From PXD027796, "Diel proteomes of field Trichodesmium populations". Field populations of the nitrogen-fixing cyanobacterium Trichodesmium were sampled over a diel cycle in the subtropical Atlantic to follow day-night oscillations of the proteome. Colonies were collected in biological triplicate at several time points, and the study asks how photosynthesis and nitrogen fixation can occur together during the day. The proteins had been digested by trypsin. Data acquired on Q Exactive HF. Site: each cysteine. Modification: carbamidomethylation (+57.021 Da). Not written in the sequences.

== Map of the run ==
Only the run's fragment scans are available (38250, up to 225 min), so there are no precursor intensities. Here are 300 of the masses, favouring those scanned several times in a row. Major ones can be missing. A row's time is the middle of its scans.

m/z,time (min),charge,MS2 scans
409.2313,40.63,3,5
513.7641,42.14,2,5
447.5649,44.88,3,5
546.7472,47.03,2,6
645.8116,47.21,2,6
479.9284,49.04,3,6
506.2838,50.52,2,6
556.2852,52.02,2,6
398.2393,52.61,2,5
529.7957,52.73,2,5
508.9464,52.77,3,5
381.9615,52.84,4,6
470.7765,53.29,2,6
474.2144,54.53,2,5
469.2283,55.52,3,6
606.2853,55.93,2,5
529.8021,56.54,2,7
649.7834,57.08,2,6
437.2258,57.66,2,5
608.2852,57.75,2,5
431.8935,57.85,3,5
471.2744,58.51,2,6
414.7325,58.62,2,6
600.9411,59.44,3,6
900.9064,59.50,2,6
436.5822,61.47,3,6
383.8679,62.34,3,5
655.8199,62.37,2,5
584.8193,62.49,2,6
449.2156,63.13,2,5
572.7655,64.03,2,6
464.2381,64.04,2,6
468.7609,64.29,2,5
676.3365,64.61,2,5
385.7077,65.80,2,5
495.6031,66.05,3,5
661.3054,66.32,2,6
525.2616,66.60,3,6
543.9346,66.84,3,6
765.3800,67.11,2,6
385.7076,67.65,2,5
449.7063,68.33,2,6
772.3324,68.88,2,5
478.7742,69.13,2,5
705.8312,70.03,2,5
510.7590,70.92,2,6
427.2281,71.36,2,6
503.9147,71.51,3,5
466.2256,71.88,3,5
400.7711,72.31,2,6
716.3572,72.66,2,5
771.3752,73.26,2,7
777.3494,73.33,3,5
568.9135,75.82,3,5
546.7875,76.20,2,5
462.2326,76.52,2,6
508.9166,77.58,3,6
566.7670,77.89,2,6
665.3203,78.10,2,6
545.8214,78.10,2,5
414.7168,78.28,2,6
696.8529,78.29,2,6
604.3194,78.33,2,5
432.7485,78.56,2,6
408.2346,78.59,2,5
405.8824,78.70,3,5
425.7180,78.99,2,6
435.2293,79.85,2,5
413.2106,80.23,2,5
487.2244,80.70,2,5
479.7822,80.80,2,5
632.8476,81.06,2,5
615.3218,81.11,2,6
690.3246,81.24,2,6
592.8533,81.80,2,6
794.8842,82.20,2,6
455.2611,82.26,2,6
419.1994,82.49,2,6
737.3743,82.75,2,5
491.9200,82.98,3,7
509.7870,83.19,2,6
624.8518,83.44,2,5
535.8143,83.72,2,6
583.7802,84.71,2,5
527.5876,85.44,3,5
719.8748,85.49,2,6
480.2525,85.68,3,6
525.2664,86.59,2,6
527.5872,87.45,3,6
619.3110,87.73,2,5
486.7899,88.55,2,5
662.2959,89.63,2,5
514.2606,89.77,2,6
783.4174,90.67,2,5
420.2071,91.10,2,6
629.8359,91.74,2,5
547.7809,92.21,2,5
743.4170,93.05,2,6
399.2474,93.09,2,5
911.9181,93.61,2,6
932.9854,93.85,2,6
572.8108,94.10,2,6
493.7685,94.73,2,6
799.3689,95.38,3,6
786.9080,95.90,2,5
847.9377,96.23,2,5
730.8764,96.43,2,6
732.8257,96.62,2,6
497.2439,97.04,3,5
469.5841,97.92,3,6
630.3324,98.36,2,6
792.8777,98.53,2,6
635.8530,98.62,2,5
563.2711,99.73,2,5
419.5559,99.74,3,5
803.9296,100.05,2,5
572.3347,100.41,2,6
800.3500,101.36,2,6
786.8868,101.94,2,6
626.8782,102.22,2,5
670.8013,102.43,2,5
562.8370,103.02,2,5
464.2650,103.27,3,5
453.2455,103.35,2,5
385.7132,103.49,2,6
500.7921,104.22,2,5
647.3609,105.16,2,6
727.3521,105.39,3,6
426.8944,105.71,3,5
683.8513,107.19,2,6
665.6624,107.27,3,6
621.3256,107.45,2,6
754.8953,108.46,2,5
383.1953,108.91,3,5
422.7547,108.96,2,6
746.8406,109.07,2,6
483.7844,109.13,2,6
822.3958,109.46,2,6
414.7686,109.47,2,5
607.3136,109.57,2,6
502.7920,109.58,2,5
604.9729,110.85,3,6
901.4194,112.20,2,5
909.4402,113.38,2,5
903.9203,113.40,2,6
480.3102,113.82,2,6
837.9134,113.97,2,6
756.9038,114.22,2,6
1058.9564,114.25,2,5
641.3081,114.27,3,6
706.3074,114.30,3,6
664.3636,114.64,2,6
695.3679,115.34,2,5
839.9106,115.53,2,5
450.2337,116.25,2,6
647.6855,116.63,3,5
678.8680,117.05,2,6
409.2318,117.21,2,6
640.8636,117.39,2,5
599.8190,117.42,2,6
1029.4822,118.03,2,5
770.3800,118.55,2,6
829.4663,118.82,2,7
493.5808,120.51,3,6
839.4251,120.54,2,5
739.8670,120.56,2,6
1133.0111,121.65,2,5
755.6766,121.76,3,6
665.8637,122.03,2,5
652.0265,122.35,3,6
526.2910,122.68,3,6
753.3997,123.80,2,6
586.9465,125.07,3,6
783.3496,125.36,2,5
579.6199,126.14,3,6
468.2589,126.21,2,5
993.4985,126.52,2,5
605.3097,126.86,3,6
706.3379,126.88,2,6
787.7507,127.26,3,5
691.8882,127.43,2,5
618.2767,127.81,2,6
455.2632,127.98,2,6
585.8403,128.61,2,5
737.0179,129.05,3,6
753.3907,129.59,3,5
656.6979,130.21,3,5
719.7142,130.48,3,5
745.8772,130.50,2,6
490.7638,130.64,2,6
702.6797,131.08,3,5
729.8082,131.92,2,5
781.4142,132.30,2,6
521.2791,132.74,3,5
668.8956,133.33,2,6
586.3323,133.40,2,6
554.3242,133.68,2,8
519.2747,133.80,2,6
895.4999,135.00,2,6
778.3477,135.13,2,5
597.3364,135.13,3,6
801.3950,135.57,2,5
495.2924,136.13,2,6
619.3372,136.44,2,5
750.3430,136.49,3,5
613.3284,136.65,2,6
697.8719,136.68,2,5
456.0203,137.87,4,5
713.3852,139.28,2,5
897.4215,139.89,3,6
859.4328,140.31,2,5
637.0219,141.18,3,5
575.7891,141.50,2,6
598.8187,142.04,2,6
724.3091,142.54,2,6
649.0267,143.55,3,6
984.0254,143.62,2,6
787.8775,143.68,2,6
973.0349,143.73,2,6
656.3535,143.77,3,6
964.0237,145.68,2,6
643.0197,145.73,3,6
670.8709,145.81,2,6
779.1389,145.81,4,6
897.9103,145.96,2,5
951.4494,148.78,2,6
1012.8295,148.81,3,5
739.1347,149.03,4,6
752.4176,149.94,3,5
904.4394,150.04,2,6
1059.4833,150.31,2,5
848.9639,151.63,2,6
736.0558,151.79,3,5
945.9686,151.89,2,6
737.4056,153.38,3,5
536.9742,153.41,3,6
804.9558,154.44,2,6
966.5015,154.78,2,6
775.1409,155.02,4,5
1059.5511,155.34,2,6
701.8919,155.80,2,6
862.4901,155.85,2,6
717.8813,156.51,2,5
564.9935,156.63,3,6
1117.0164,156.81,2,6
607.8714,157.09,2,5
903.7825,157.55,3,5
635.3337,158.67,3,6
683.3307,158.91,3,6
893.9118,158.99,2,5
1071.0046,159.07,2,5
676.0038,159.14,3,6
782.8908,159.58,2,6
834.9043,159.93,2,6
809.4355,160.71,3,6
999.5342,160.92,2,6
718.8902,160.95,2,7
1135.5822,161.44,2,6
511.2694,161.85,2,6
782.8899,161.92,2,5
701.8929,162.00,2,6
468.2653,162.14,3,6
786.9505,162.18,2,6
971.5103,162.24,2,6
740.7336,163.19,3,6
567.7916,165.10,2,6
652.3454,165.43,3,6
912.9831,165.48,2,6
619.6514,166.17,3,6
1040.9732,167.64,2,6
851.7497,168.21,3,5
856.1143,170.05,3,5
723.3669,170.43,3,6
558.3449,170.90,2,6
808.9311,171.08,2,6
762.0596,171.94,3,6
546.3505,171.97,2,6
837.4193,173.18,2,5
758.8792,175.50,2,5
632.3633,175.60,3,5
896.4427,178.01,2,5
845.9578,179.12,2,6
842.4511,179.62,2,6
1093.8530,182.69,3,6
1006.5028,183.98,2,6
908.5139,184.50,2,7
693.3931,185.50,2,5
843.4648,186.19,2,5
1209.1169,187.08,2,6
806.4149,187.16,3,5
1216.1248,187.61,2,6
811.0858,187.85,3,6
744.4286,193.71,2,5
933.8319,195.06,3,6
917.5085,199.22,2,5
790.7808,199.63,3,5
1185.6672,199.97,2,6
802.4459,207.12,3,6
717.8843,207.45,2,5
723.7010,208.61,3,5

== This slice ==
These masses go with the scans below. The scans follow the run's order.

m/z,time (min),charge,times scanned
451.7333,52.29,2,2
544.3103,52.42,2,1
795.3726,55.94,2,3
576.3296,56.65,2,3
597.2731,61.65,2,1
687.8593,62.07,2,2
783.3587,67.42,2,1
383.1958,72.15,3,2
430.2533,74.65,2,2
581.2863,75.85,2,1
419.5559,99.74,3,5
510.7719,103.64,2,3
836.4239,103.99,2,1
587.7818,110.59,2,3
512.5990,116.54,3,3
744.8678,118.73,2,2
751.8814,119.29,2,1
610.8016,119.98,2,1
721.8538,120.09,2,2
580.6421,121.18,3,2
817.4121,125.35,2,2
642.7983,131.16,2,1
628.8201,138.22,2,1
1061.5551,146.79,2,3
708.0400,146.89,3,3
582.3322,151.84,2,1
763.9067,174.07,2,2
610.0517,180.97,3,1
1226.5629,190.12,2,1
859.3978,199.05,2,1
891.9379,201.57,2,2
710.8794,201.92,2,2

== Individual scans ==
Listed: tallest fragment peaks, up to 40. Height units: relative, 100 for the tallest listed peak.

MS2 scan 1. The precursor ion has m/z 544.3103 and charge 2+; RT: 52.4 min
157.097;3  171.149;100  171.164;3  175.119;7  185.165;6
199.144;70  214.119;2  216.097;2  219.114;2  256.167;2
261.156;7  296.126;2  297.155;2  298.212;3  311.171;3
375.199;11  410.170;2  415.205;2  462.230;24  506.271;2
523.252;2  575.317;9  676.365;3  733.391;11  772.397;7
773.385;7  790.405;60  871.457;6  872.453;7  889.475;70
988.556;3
ID: VVVGGTLSNNK
Confidence: very strong
Marked peaks: 157.097 -> internal VG, 171.149 -> a2, 199.144 -> b2, 214.119 -> internal VGG, 216.097 -> internal GGT, 256.167 -> internal VVG, 261.156 -> y2, 298.212 -> b3, 375.199 -> y3, 462.230 -> y4, 575.317 -> y5, 676.365 -> y6, 733.391 -> y7, 772.397 -> y8-H2O, 773.385 -> y8-NH3, 790.405 -> y8, 871.457 -> y9-H2O, 872.453 -> y9-NH3, 889.475 -> y9, 988.556 -> y10

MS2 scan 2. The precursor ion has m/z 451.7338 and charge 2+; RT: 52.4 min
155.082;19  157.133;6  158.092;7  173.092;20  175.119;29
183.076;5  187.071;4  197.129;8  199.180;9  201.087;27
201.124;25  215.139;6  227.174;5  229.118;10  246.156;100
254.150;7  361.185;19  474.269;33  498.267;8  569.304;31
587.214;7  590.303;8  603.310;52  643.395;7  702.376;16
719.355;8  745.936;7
ID: EAVEIDAR
Confidence: very strong
Marked peaks: 158.092 -> y1-NH3, 173.092 -> a2, 175.119 -> y1, 183.076 -> b2-H2O, 187.071 -> internal DA, 201.087 -> b2, 201.124 -> internal VE-CO, 229.118 -> internal VE, 246.156 -> y2, 361.185 -> y3, 474.269 -> y4, 603.310 -> y5, 702.376 -> y6

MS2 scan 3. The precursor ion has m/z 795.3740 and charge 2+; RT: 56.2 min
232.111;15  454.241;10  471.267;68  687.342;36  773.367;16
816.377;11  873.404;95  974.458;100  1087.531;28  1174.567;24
ID: VDNSSLTGESEPQAR
Confidence: strong
Marked peaks: 454.241 -> y4-NH3, 471.267 -> y4, 687.342 -> y6, 816.377 -> y7, 873.404 -> y8, 974.458 -> y9, 1087.531 -> y10, 1174.567 -> y11

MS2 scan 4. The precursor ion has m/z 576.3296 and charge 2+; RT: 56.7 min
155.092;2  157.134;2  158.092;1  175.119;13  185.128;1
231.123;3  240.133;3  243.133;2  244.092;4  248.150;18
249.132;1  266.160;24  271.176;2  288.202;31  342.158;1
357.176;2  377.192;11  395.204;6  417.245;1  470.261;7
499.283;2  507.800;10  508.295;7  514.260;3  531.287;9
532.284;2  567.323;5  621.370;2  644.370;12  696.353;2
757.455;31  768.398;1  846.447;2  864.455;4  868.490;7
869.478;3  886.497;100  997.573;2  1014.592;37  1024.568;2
ID: no confident match

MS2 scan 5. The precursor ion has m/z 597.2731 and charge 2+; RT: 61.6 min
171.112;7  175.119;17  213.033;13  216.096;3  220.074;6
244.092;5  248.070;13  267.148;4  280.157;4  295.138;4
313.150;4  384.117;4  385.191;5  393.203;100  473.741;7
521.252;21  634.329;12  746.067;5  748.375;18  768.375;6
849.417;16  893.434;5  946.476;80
ID: SCPTNLGTGMR
Confidence: very strong
Marked peaks: 171.112 -> internal LG, 175.119 -> y1, 216.096 -> internal TN, 220.074 -> a2, 248.070 -> b2, 295.138 -> internal PTN-H2O, 313.150 -> internal PTN, 473.741 -> y9^2, 521.252 -> y5, 634.329 -> y6, 748.375 -> y7, 849.417 -> y8, 946.476 -> y9

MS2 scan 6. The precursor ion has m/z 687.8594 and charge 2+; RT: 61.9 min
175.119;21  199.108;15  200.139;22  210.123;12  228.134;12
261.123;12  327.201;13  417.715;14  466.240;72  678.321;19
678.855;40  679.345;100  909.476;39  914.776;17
ID: QVVVDRPDYAGR
Confidence: very strong
Marked peaks: 175.119 -> y1, 200.139 -> a2, 210.123 -> b2-H2O, 228.134 -> b2, 327.201 -> b3, 417.715 -> y7^2, 466.240 -> y4, 678.321 -> y6, 678.855 -> prec-H2O^2, 679.345 -> prec-NH3^2, 909.476 -> b8

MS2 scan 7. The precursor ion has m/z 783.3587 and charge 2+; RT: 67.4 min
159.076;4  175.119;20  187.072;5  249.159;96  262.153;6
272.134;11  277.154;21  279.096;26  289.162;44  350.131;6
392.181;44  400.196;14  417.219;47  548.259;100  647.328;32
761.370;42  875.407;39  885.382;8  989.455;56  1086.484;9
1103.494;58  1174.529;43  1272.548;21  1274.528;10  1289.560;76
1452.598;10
ID: IYDANNNNVMQNR
Confidence: very strong
Marked peaks: 159.076 -> internal DA-CO, 175.119 -> y1, 187.072 -> internal DA, 249.159 -> a2, 272.134 -> y2-NH3, 277.154 -> b2, 279.096 -> internal YD, 289.162 -> y2, 350.131 -> internal YDA, 392.181 -> b3, 400.196 -> y3-NH3, 417.219 -> y3, 548.259 -> y4, 647.328 -> y5, 761.370 -> y6, 875.407 -> y7, 989.455 -> y8, 1103.494 -> y9, 1174.529 -> y10, 1289.560 -> y11

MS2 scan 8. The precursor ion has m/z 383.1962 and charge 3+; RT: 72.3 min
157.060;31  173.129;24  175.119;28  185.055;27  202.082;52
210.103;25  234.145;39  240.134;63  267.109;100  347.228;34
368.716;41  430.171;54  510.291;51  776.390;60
ID: SNAVEHYLSK
Confidence: very strong
Marked peaks: 185.055 -> b2-NH3, 202.082 -> b2, 234.145 -> y2, 267.109 -> internal EH, 347.228 -> y3, 430.171 -> internal EHY, 510.291 -> y4, 776.390 -> y6

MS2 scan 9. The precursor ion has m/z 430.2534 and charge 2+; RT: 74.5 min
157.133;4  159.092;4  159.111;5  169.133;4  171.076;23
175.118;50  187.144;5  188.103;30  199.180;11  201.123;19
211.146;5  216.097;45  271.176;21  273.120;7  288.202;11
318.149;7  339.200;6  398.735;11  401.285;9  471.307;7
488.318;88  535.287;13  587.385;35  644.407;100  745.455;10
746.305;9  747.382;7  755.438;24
ID: NTGVSLIR
Confidence: very strong
Marked peaks: 175.118 -> y1, 188.103 -> a2, 201.123 -> internal SL, 216.097 -> b2, 271.176 -> y2-NH3, 273.120 -> b3, 288.202 -> y2, 401.285 -> y3, 488.318 -> y4, 587.385 -> y5, 644.407 -> y6, 745.455 -> y7

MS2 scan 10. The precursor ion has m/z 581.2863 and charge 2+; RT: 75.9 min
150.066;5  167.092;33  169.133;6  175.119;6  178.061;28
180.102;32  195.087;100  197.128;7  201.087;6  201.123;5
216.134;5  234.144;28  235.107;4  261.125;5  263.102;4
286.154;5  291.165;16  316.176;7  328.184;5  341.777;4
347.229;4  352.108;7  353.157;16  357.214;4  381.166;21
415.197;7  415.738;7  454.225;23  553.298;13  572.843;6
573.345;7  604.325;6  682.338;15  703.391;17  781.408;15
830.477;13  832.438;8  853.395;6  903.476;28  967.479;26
ID: GHWVEVYGSK
Confidence: very strong
Marked peaks: 167.092 -> a2, 195.087 -> b2, 216.134 -> y2-H2O, 234.144 -> y2, 286.154 -> internal WV, 291.165 -> y3, 328.184 -> internal VEV, 381.166 -> b3, 415.197 -> internal WVE, 454.225 -> y4, 553.298 -> y5, 682.338 -> y6, 781.408 -> y7, 853.395 -> b7-H2O, 967.479 -> y8

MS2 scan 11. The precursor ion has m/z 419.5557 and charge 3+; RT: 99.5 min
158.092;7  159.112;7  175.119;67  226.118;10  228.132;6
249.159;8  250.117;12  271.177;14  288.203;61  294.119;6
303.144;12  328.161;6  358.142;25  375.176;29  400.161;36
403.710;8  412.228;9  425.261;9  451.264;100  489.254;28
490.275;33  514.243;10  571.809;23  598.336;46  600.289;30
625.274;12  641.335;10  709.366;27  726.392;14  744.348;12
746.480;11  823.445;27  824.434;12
ID: NYRPQFYIR
Confidence: very strong
Marked peaks: 158.092 -> y1-NH3, 175.119 -> y1, 226.118 -> internal PQ, 250.117 -> a2, 271.177 -> y2-NH3, 288.203 -> y2, 403.710 -> y6-NH3^2, 412.228 -> y6^2, 451.264 -> y3, 490.275 -> y7^2, 514.243 -> b4-NH3, 571.809 -> y8^2, 598.336 -> y4, 709.366 -> y5-NH3, 726.392 -> y5, 823.445 -> y6

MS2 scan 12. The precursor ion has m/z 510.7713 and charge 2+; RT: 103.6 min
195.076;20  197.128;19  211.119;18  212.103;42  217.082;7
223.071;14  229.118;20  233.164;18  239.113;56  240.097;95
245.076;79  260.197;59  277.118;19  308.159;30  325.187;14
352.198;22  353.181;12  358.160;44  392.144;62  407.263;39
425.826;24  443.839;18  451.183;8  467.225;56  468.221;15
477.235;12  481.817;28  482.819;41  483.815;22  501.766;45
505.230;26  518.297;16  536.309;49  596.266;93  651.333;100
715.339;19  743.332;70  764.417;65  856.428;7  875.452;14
ID: no confident match

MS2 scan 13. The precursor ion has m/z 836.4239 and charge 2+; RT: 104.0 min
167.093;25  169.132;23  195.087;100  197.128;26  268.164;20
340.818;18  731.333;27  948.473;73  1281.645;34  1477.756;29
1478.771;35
ID: GHPVAYVGDIVGTGSSR
Confidence: weak
Marked peaks: 167.093 -> a2, 169.132 -> internal PV-CO, 195.087 -> b2, 197.128 -> internal PV, 268.164 -> internal PVA, 948.473 -> y10, 1281.645 -> y13, 1477.756 -> y15, 1478.771 -> y15 13C

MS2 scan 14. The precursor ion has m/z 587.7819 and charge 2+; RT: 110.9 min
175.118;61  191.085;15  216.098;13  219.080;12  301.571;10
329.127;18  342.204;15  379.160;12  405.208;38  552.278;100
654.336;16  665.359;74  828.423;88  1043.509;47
ID: MSQYIFTER
Confidence: very strong
Marked peaks: 175.118 -> y1, 191.085 -> a2, 216.098 -> internal SQ, 219.080 -> b2, 329.127 -> b3-H2O, 379.160 -> internal SQY, 405.208 -> y3, 552.278 -> y4, 665.359 -> y5, 828.423 -> y6, 1043.509 -> y8

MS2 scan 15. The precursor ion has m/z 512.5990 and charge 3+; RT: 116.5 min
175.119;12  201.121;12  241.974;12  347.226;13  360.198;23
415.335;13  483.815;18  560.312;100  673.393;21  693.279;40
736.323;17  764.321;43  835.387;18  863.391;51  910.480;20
ID: DREYEAVISLGQR
Confidence: very strong
Marked peaks: 175.119 -> y1, 201.121 -> internal IS, 360.198 -> y3, 560.312 -> y5, 673.393 -> y6, 693.279 -> b5, 736.323 -> a6, 764.321 -> b6, 835.387 -> a7, 863.391 -> b7

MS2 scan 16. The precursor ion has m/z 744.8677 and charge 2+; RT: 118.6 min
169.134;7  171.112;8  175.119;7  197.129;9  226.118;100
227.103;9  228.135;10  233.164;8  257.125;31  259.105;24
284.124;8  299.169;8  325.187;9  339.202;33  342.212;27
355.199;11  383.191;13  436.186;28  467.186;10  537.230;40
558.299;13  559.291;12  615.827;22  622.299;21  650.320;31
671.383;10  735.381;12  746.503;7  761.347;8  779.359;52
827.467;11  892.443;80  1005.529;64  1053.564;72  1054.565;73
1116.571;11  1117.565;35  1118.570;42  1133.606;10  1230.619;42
ID: SGNPQILELTCEK
Confidence: very strong
Marked peaks: 226.118 -> internal PQ, 259.105 -> b3, 339.202 -> internal PQI, 436.186 -> y3, 467.186 -> b5-NH3, 537.230 -> y4, 558.299 -> y9-H2O^2, 615.827 -> y10^2, 650.320 -> y5, 761.347 -> y6-H2O, 779.359 -> y6, 892.443 -> y7, 1005.529 -> y8, 1053.564 -> b10, 1054.565 -> b10 13C, 1116.571 -> y9-NH3, 1133.606 -> y9, 1230.619 -> y10

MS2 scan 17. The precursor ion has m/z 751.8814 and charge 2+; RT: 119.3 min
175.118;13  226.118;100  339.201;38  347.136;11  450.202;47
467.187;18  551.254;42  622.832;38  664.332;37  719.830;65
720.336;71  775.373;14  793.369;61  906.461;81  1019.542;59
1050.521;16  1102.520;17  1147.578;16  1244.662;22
Against scan 16, the neutral mass is about 14.03 Da heavier. Shifted by that mass: that scan's y3 to 450.202, y4 to 551.254, y5 to 664.332, y6 to 793.369, y7 to 906.461.
ID: SGNPQILELTCE[Methyl]K
Confidence: strong
Marked peaks: 226.118 -> internal PQ, 339.201 -> internal PQI, 450.202 -> y3, 467.187 -> b5-NH3, 551.254 -> y4, 622.832 -> y10^2, 664.332 -> y5, 775.373 -> y6-H2O, 793.369 -> y6, 906.461 -> y7, 1019.542 -> y8, 1244.662 -> y10

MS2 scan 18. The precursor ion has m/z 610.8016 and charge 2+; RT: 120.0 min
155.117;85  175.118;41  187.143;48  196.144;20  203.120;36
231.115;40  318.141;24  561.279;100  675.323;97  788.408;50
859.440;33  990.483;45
ID: VMMAINPSAMR
Confidence: very strong
Marked peaks: 175.118 -> y1, 203.120 -> a2, 231.115 -> b2, 561.279 -> y5, 675.323 -> y6, 788.408 -> y7, 859.440 -> y8, 990.483 -> y9

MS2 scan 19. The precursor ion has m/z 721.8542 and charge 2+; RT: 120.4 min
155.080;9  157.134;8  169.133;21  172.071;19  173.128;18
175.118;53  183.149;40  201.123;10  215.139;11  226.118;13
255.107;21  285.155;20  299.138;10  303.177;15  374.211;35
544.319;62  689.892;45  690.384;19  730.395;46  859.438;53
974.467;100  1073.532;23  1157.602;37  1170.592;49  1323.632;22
ID: GGTGPVDEWGIAGAR
Confidence: very strong
Marked peaks: 155.080 -> internal GP, 175.118 -> y1, 255.107 -> b4-H2O, 303.177 -> y3, 374.211 -> y4, 544.319 -> y6, 730.395 -> y7, 859.438 -> y8, 974.467 -> y9, 1073.532 -> y10, 1170.592 -> y11

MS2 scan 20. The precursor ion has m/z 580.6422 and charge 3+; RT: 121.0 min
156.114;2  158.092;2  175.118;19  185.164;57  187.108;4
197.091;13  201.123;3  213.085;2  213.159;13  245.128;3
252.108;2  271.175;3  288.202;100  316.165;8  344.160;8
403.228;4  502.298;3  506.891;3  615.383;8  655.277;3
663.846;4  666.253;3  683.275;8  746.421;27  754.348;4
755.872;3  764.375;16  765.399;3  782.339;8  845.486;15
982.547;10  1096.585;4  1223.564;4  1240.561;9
ID: IVSGGTENHVMLVDLR
Confidence: very strong
Marked peaks: 158.092 -> y1-NH3, 175.118 -> y1, 185.164 -> a2, 187.108 -> internal VS, 213.159 -> b2, 252.108 -> internal NH, 271.175 -> y2-NH3, 288.202 -> y2, 403.228 -> y3, 502.298 -> y4, 615.383 -> y5, 663.846 -> y11^2, 746.421 -> y6, 755.872 -> y14-NH3^2, 764.375 -> y14^2, 845.486 -> y7, 982.547 -> y8, 1096.585 -> y9

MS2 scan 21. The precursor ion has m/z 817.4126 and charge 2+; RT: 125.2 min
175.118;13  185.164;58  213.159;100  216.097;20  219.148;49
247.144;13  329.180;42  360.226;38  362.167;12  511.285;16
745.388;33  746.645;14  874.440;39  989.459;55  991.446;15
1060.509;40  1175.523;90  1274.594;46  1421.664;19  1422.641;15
ID: VLFVDADETNGNLAR
Confidence: very strong
Marked peaks: 175.118 -> y1, 185.164 -> a2, 213.159 -> b2, 216.097 -> internal TN, 219.148 -> internal FV-CO, 247.144 -> internal FV, 360.226 -> b3, 362.167 -> internal FVD, 745.388 -> y7, 874.440 -> y8, 989.459 -> y9, 1175.523 -> y11, 1274.594 -> y12, 1421.664 -> y13

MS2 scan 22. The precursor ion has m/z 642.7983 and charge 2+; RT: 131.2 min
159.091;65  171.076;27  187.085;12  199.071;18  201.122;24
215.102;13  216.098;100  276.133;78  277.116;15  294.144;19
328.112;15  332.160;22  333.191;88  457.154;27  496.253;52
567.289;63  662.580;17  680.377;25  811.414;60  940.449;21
ID: TNEEMIAYWK
Confidence: very strong
Marked peaks: 159.091 -> Imm-W, 199.071 -> b2-NH3, 216.098 -> b2, 328.112 -> b3-NH3, 333.191 -> y2, 457.154 -> b4-NH3, 496.253 -> y3, 567.289 -> y4, 680.377 -> y5, 811.414 -> y6, 940.449 -> y7

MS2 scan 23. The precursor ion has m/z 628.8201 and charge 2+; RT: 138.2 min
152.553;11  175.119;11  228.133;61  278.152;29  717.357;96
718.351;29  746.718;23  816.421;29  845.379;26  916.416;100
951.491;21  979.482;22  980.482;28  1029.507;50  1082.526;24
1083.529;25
ID: GGLLAAPDVYMK + a sodium ion in place of a proton (+21.982 Da) (site open)
Confidence: strong
Marked peaks: 228.133 -> b3, 278.152 -> y2, 717.357 -> b8, 816.421 -> b9, 845.379 -> y7, 916.416 -> y8, 951.491 -> a10, 979.482 -> b10, 1029.507 -> y9

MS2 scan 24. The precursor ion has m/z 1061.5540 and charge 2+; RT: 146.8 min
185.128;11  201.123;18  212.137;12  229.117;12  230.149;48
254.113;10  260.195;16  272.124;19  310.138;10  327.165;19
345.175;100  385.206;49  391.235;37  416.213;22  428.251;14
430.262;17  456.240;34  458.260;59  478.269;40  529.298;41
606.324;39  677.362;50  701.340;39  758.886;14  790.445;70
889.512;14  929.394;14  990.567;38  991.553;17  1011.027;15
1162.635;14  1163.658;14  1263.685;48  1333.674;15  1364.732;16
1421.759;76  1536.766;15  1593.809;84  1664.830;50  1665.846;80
ID: TKDIAGDGTTTATVLAQSMIK
Confidence: very strong
Marked peaks: 185.128 -> internal IA, 201.123 -> internal TV, 212.137 -> b2-H2O, 229.117 -> internal DI, 230.149 -> b2, 260.195 -> y2, 327.165 -> b3-H2O, 345.175 -> b3, 391.235 -> y3, 428.251 -> internal KDIA, 430.262 -> a4, 458.260 -> b4, 478.269 -> y4, 529.298 -> b5, 606.324 -> y5, 677.362 -> y6, 701.340 -> b7, 758.886 -> b16^2, 790.445 -> y7, 889.512 -> y8, 990.567 -> y9, 1011.027 -> y20^2, 1162.635 -> y11, 1263.685 -> y12, 1364.732 -> y13, 1421.759 -> y14, 1536.766 -> y15, 1593.809 -> y16, 1664.830 -> y17, 1665.846 -> y17 13C

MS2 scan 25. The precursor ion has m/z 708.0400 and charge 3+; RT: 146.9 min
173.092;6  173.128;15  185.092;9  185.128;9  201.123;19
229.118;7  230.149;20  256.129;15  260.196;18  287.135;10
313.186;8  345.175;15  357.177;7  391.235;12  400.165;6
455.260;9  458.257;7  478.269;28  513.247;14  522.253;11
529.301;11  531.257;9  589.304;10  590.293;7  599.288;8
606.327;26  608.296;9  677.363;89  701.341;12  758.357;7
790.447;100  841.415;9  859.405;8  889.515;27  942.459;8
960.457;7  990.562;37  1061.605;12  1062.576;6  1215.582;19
Same neutral mass as scan 24, in a different charge state and at about the same time. The peaks in common include scan 24's y2, y3, y4, y5, y6, y7, y8 and y9.
ID: TKDIAGDGTTTATVLAQSMIK
Confidence: very strong
Marked peaks: 173.092 -> b3^2, 173.128 -> internal TV-CO, 185.128 -> internal IA, 201.123 -> internal TV, 229.118 -> internal DI, 230.149 -> b2, 260.196 -> y2, 287.135 -> internal AQS, 313.186 -> internal LAQ, 345.175 -> b3, 357.177 -> internal DIAG, 391.235 -> y3, 458.257 -> b4, 478.269 -> y4, 522.253 -> b11-H2O^2, 529.301 -> b5, 531.257 -> b11^2, 589.304 -> y5-NH3, 606.327 -> y5, 608.296 -> b13-H2O^2, 677.363 -> y6, 701.341 -> b7, 758.357 -> b8, 790.447 -> y7, 859.405 -> b9, 889.515 -> y8, 942.459 -> b10-H2O, 960.457 -> b10, 990.562 -> y9, 1061.605 -> y10, 1215.582 -> b13-H2O

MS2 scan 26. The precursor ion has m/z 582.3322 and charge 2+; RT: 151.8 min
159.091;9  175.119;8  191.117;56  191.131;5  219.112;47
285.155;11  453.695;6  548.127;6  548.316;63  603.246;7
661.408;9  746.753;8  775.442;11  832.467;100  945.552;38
ID: unknown

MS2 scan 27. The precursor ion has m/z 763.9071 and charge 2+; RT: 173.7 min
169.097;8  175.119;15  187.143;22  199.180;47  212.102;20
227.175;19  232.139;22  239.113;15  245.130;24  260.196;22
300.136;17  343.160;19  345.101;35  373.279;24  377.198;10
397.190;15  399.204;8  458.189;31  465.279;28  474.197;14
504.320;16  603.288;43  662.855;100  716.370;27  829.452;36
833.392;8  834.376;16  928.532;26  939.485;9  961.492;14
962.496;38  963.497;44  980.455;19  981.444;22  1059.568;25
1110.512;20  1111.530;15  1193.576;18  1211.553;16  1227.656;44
ID: TTPPAMVLLPEAMR
Confidence: very strong
Marked peaks: 175.119 -> y1, 300.136 -> internal PAM, 377.198 -> y3, 397.190 -> internal PPAM, 399.204 -> internal PAMV, 603.288 -> y5, 662.855 -> y12^2, 716.370 -> y6, 829.452 -> y7, 928.532 -> y8, 1059.568 -> y9, 1227.656 -> y11

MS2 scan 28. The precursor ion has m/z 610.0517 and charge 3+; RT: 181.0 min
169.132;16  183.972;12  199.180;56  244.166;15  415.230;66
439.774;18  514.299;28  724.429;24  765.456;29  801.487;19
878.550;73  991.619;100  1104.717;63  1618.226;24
ID: ILIGRPDLLLIPVGGGPK
Confidence: strong
Marked peaks: 199.180 -> a2, 244.166 -> y2, 415.230 -> y5, 439.774 -> b8^2, 514.299 -> y6, 724.429 -> y8, 765.456 -> b7, 801.487 -> y16^2, 878.550 -> b8, 991.619 -> b9, 1104.717 -> b10

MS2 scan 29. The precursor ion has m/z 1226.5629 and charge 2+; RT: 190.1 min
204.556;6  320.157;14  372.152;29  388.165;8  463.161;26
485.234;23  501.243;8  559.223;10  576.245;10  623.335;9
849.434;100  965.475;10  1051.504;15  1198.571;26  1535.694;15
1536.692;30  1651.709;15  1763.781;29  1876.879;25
ID: TSNCIILDSSYFSDPESEFLK
Confidence: strong
Marked peaks: 388.165 -> internal NCI, 463.161 -> b4, 559.223 -> b5-NH3, 576.245 -> b5, 623.335 -> y5, 849.434 -> y7, 1051.504 -> y9, 1198.571 -> y10, 1535.694 -> y13, 1763.781 -> y15, 1876.879 -> y16

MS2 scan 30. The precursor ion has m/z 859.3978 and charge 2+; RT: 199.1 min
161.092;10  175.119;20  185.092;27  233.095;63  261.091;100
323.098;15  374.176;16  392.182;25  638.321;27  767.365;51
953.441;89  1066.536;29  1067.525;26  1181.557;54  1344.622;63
ID: EMIYDLWEAATGYR
Confidence: very strong
Marked peaks: 175.119 -> y1, 233.095 -> a2, 261.091 -> b2, 374.176 -> b3, 392.182 -> internal IYD, 638.321 -> y6, 767.365 -> y7, 953.441 -> y8, 1066.536 -> y9, 1181.557 -> y10, 1344.622 -> y11

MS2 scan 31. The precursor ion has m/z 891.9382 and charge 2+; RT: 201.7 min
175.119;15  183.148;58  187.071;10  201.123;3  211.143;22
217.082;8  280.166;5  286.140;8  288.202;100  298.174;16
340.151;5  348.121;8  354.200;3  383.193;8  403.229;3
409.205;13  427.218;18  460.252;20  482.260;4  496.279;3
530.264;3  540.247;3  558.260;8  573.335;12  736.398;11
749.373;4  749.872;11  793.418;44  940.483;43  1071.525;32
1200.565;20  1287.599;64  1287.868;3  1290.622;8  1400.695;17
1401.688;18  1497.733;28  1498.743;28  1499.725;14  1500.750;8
ID: ADVPLSEMFGYIGDLR
Confidence: very strong
Marked peaks: 175.119 -> y1, 183.148 -> internal PL-CO, 187.071 -> b2, 201.123 -> internal LS, 211.143 -> internal PL, 217.082 -> internal SE, 280.166 -> internal PLS-H2O, 286.140 -> b3, 288.202 -> y2, 298.174 -> internal PLS, 348.121 -> internal SEM, 383.193 -> b4, 403.229 -> y3, 427.218 -> internal PLSE, 460.252 -> y4, 496.279 -> b5, 558.260 -> internal PLSEM, 573.335 -> y5, 736.398 -> y6, 749.373 -> y13^2, 793.418 -> y7, 940.483 -> y8, 1071.525 -> y9, 1200.565 -> y10, 1287.599 -> y11, 1400.695 -> y12, 1401.688 -> y12 13C, 1497.733 -> y13, 1498.743 -> y13 13C

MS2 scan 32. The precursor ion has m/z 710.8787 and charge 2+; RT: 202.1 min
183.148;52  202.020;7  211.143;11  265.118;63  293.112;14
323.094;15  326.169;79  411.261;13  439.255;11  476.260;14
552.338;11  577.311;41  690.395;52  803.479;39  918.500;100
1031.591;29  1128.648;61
ID: YEPLDLLTAMVR
Confidence: very strong
Marked peaks: 183.148 -> internal PL-CO, 211.143 -> internal PL, 265.118 -> a2, 293.112 -> b2, 326.169 -> internal PLD, 439.255 -> internal PLDL, 476.260 -> y4, 552.338 -> internal PLDLL, 577.311 -> y5, 690.395 -> y6, 803.479 -> y7, 918.500 -> y8, 1031.591 -> y9, 1128.648 -> y10

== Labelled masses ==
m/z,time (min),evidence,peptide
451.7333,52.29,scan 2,EAVEIDAR
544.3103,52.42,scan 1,VVVGGTLSNNK
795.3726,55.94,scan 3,VDNSSLTGESEPQAR
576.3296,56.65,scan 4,not assigned
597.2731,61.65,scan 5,SCPTNLGTGMR
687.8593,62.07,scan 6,QVVVDRPDYAGR
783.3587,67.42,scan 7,IYDANNNNVMQNR
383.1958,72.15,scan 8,SNAVEHYLSK
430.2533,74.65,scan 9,NTGVSLIR
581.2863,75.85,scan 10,GHWVEVYGSK
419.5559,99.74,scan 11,NYRPQFYIR
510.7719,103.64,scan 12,not assigned
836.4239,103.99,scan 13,GHPVAYVGDIVGTGSSR (uncertain)
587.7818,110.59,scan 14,MSQYIFTER
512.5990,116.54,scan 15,DREYEAVISLGQR
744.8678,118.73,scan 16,SGNPQILELTCEK
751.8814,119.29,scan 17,SGNPQILELTCE[Methyl]K
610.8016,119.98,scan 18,VMMAINPSAMR
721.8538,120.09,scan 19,GGTGPVDEWGIAGAR
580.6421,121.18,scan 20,IVSGGTENHVMLVDLR
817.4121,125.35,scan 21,VLFVDADETNGNLAR
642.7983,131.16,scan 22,TNEEMIAYWK
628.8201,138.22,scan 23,"GGLLAAPDVYMK plus a sodium ion in place of a proton (+21.982 Da), site not determined"
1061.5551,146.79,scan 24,TKDIAGDGTTTATVLAQSMIK
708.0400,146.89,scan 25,TKDIAGDGTTTATVLAQSMIK
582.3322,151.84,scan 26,not assigned
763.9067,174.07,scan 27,TTPPAMVLLPEAMR
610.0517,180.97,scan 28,ILIGRPDLLLIPVGGGPK
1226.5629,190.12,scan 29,TSNCIILDSSYFSDPESEFLK
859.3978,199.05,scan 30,EMIYDLWEAATGYR
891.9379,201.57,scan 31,ADVPLSEMFGYIGDLR
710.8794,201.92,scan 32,YEPLDLLTAMVR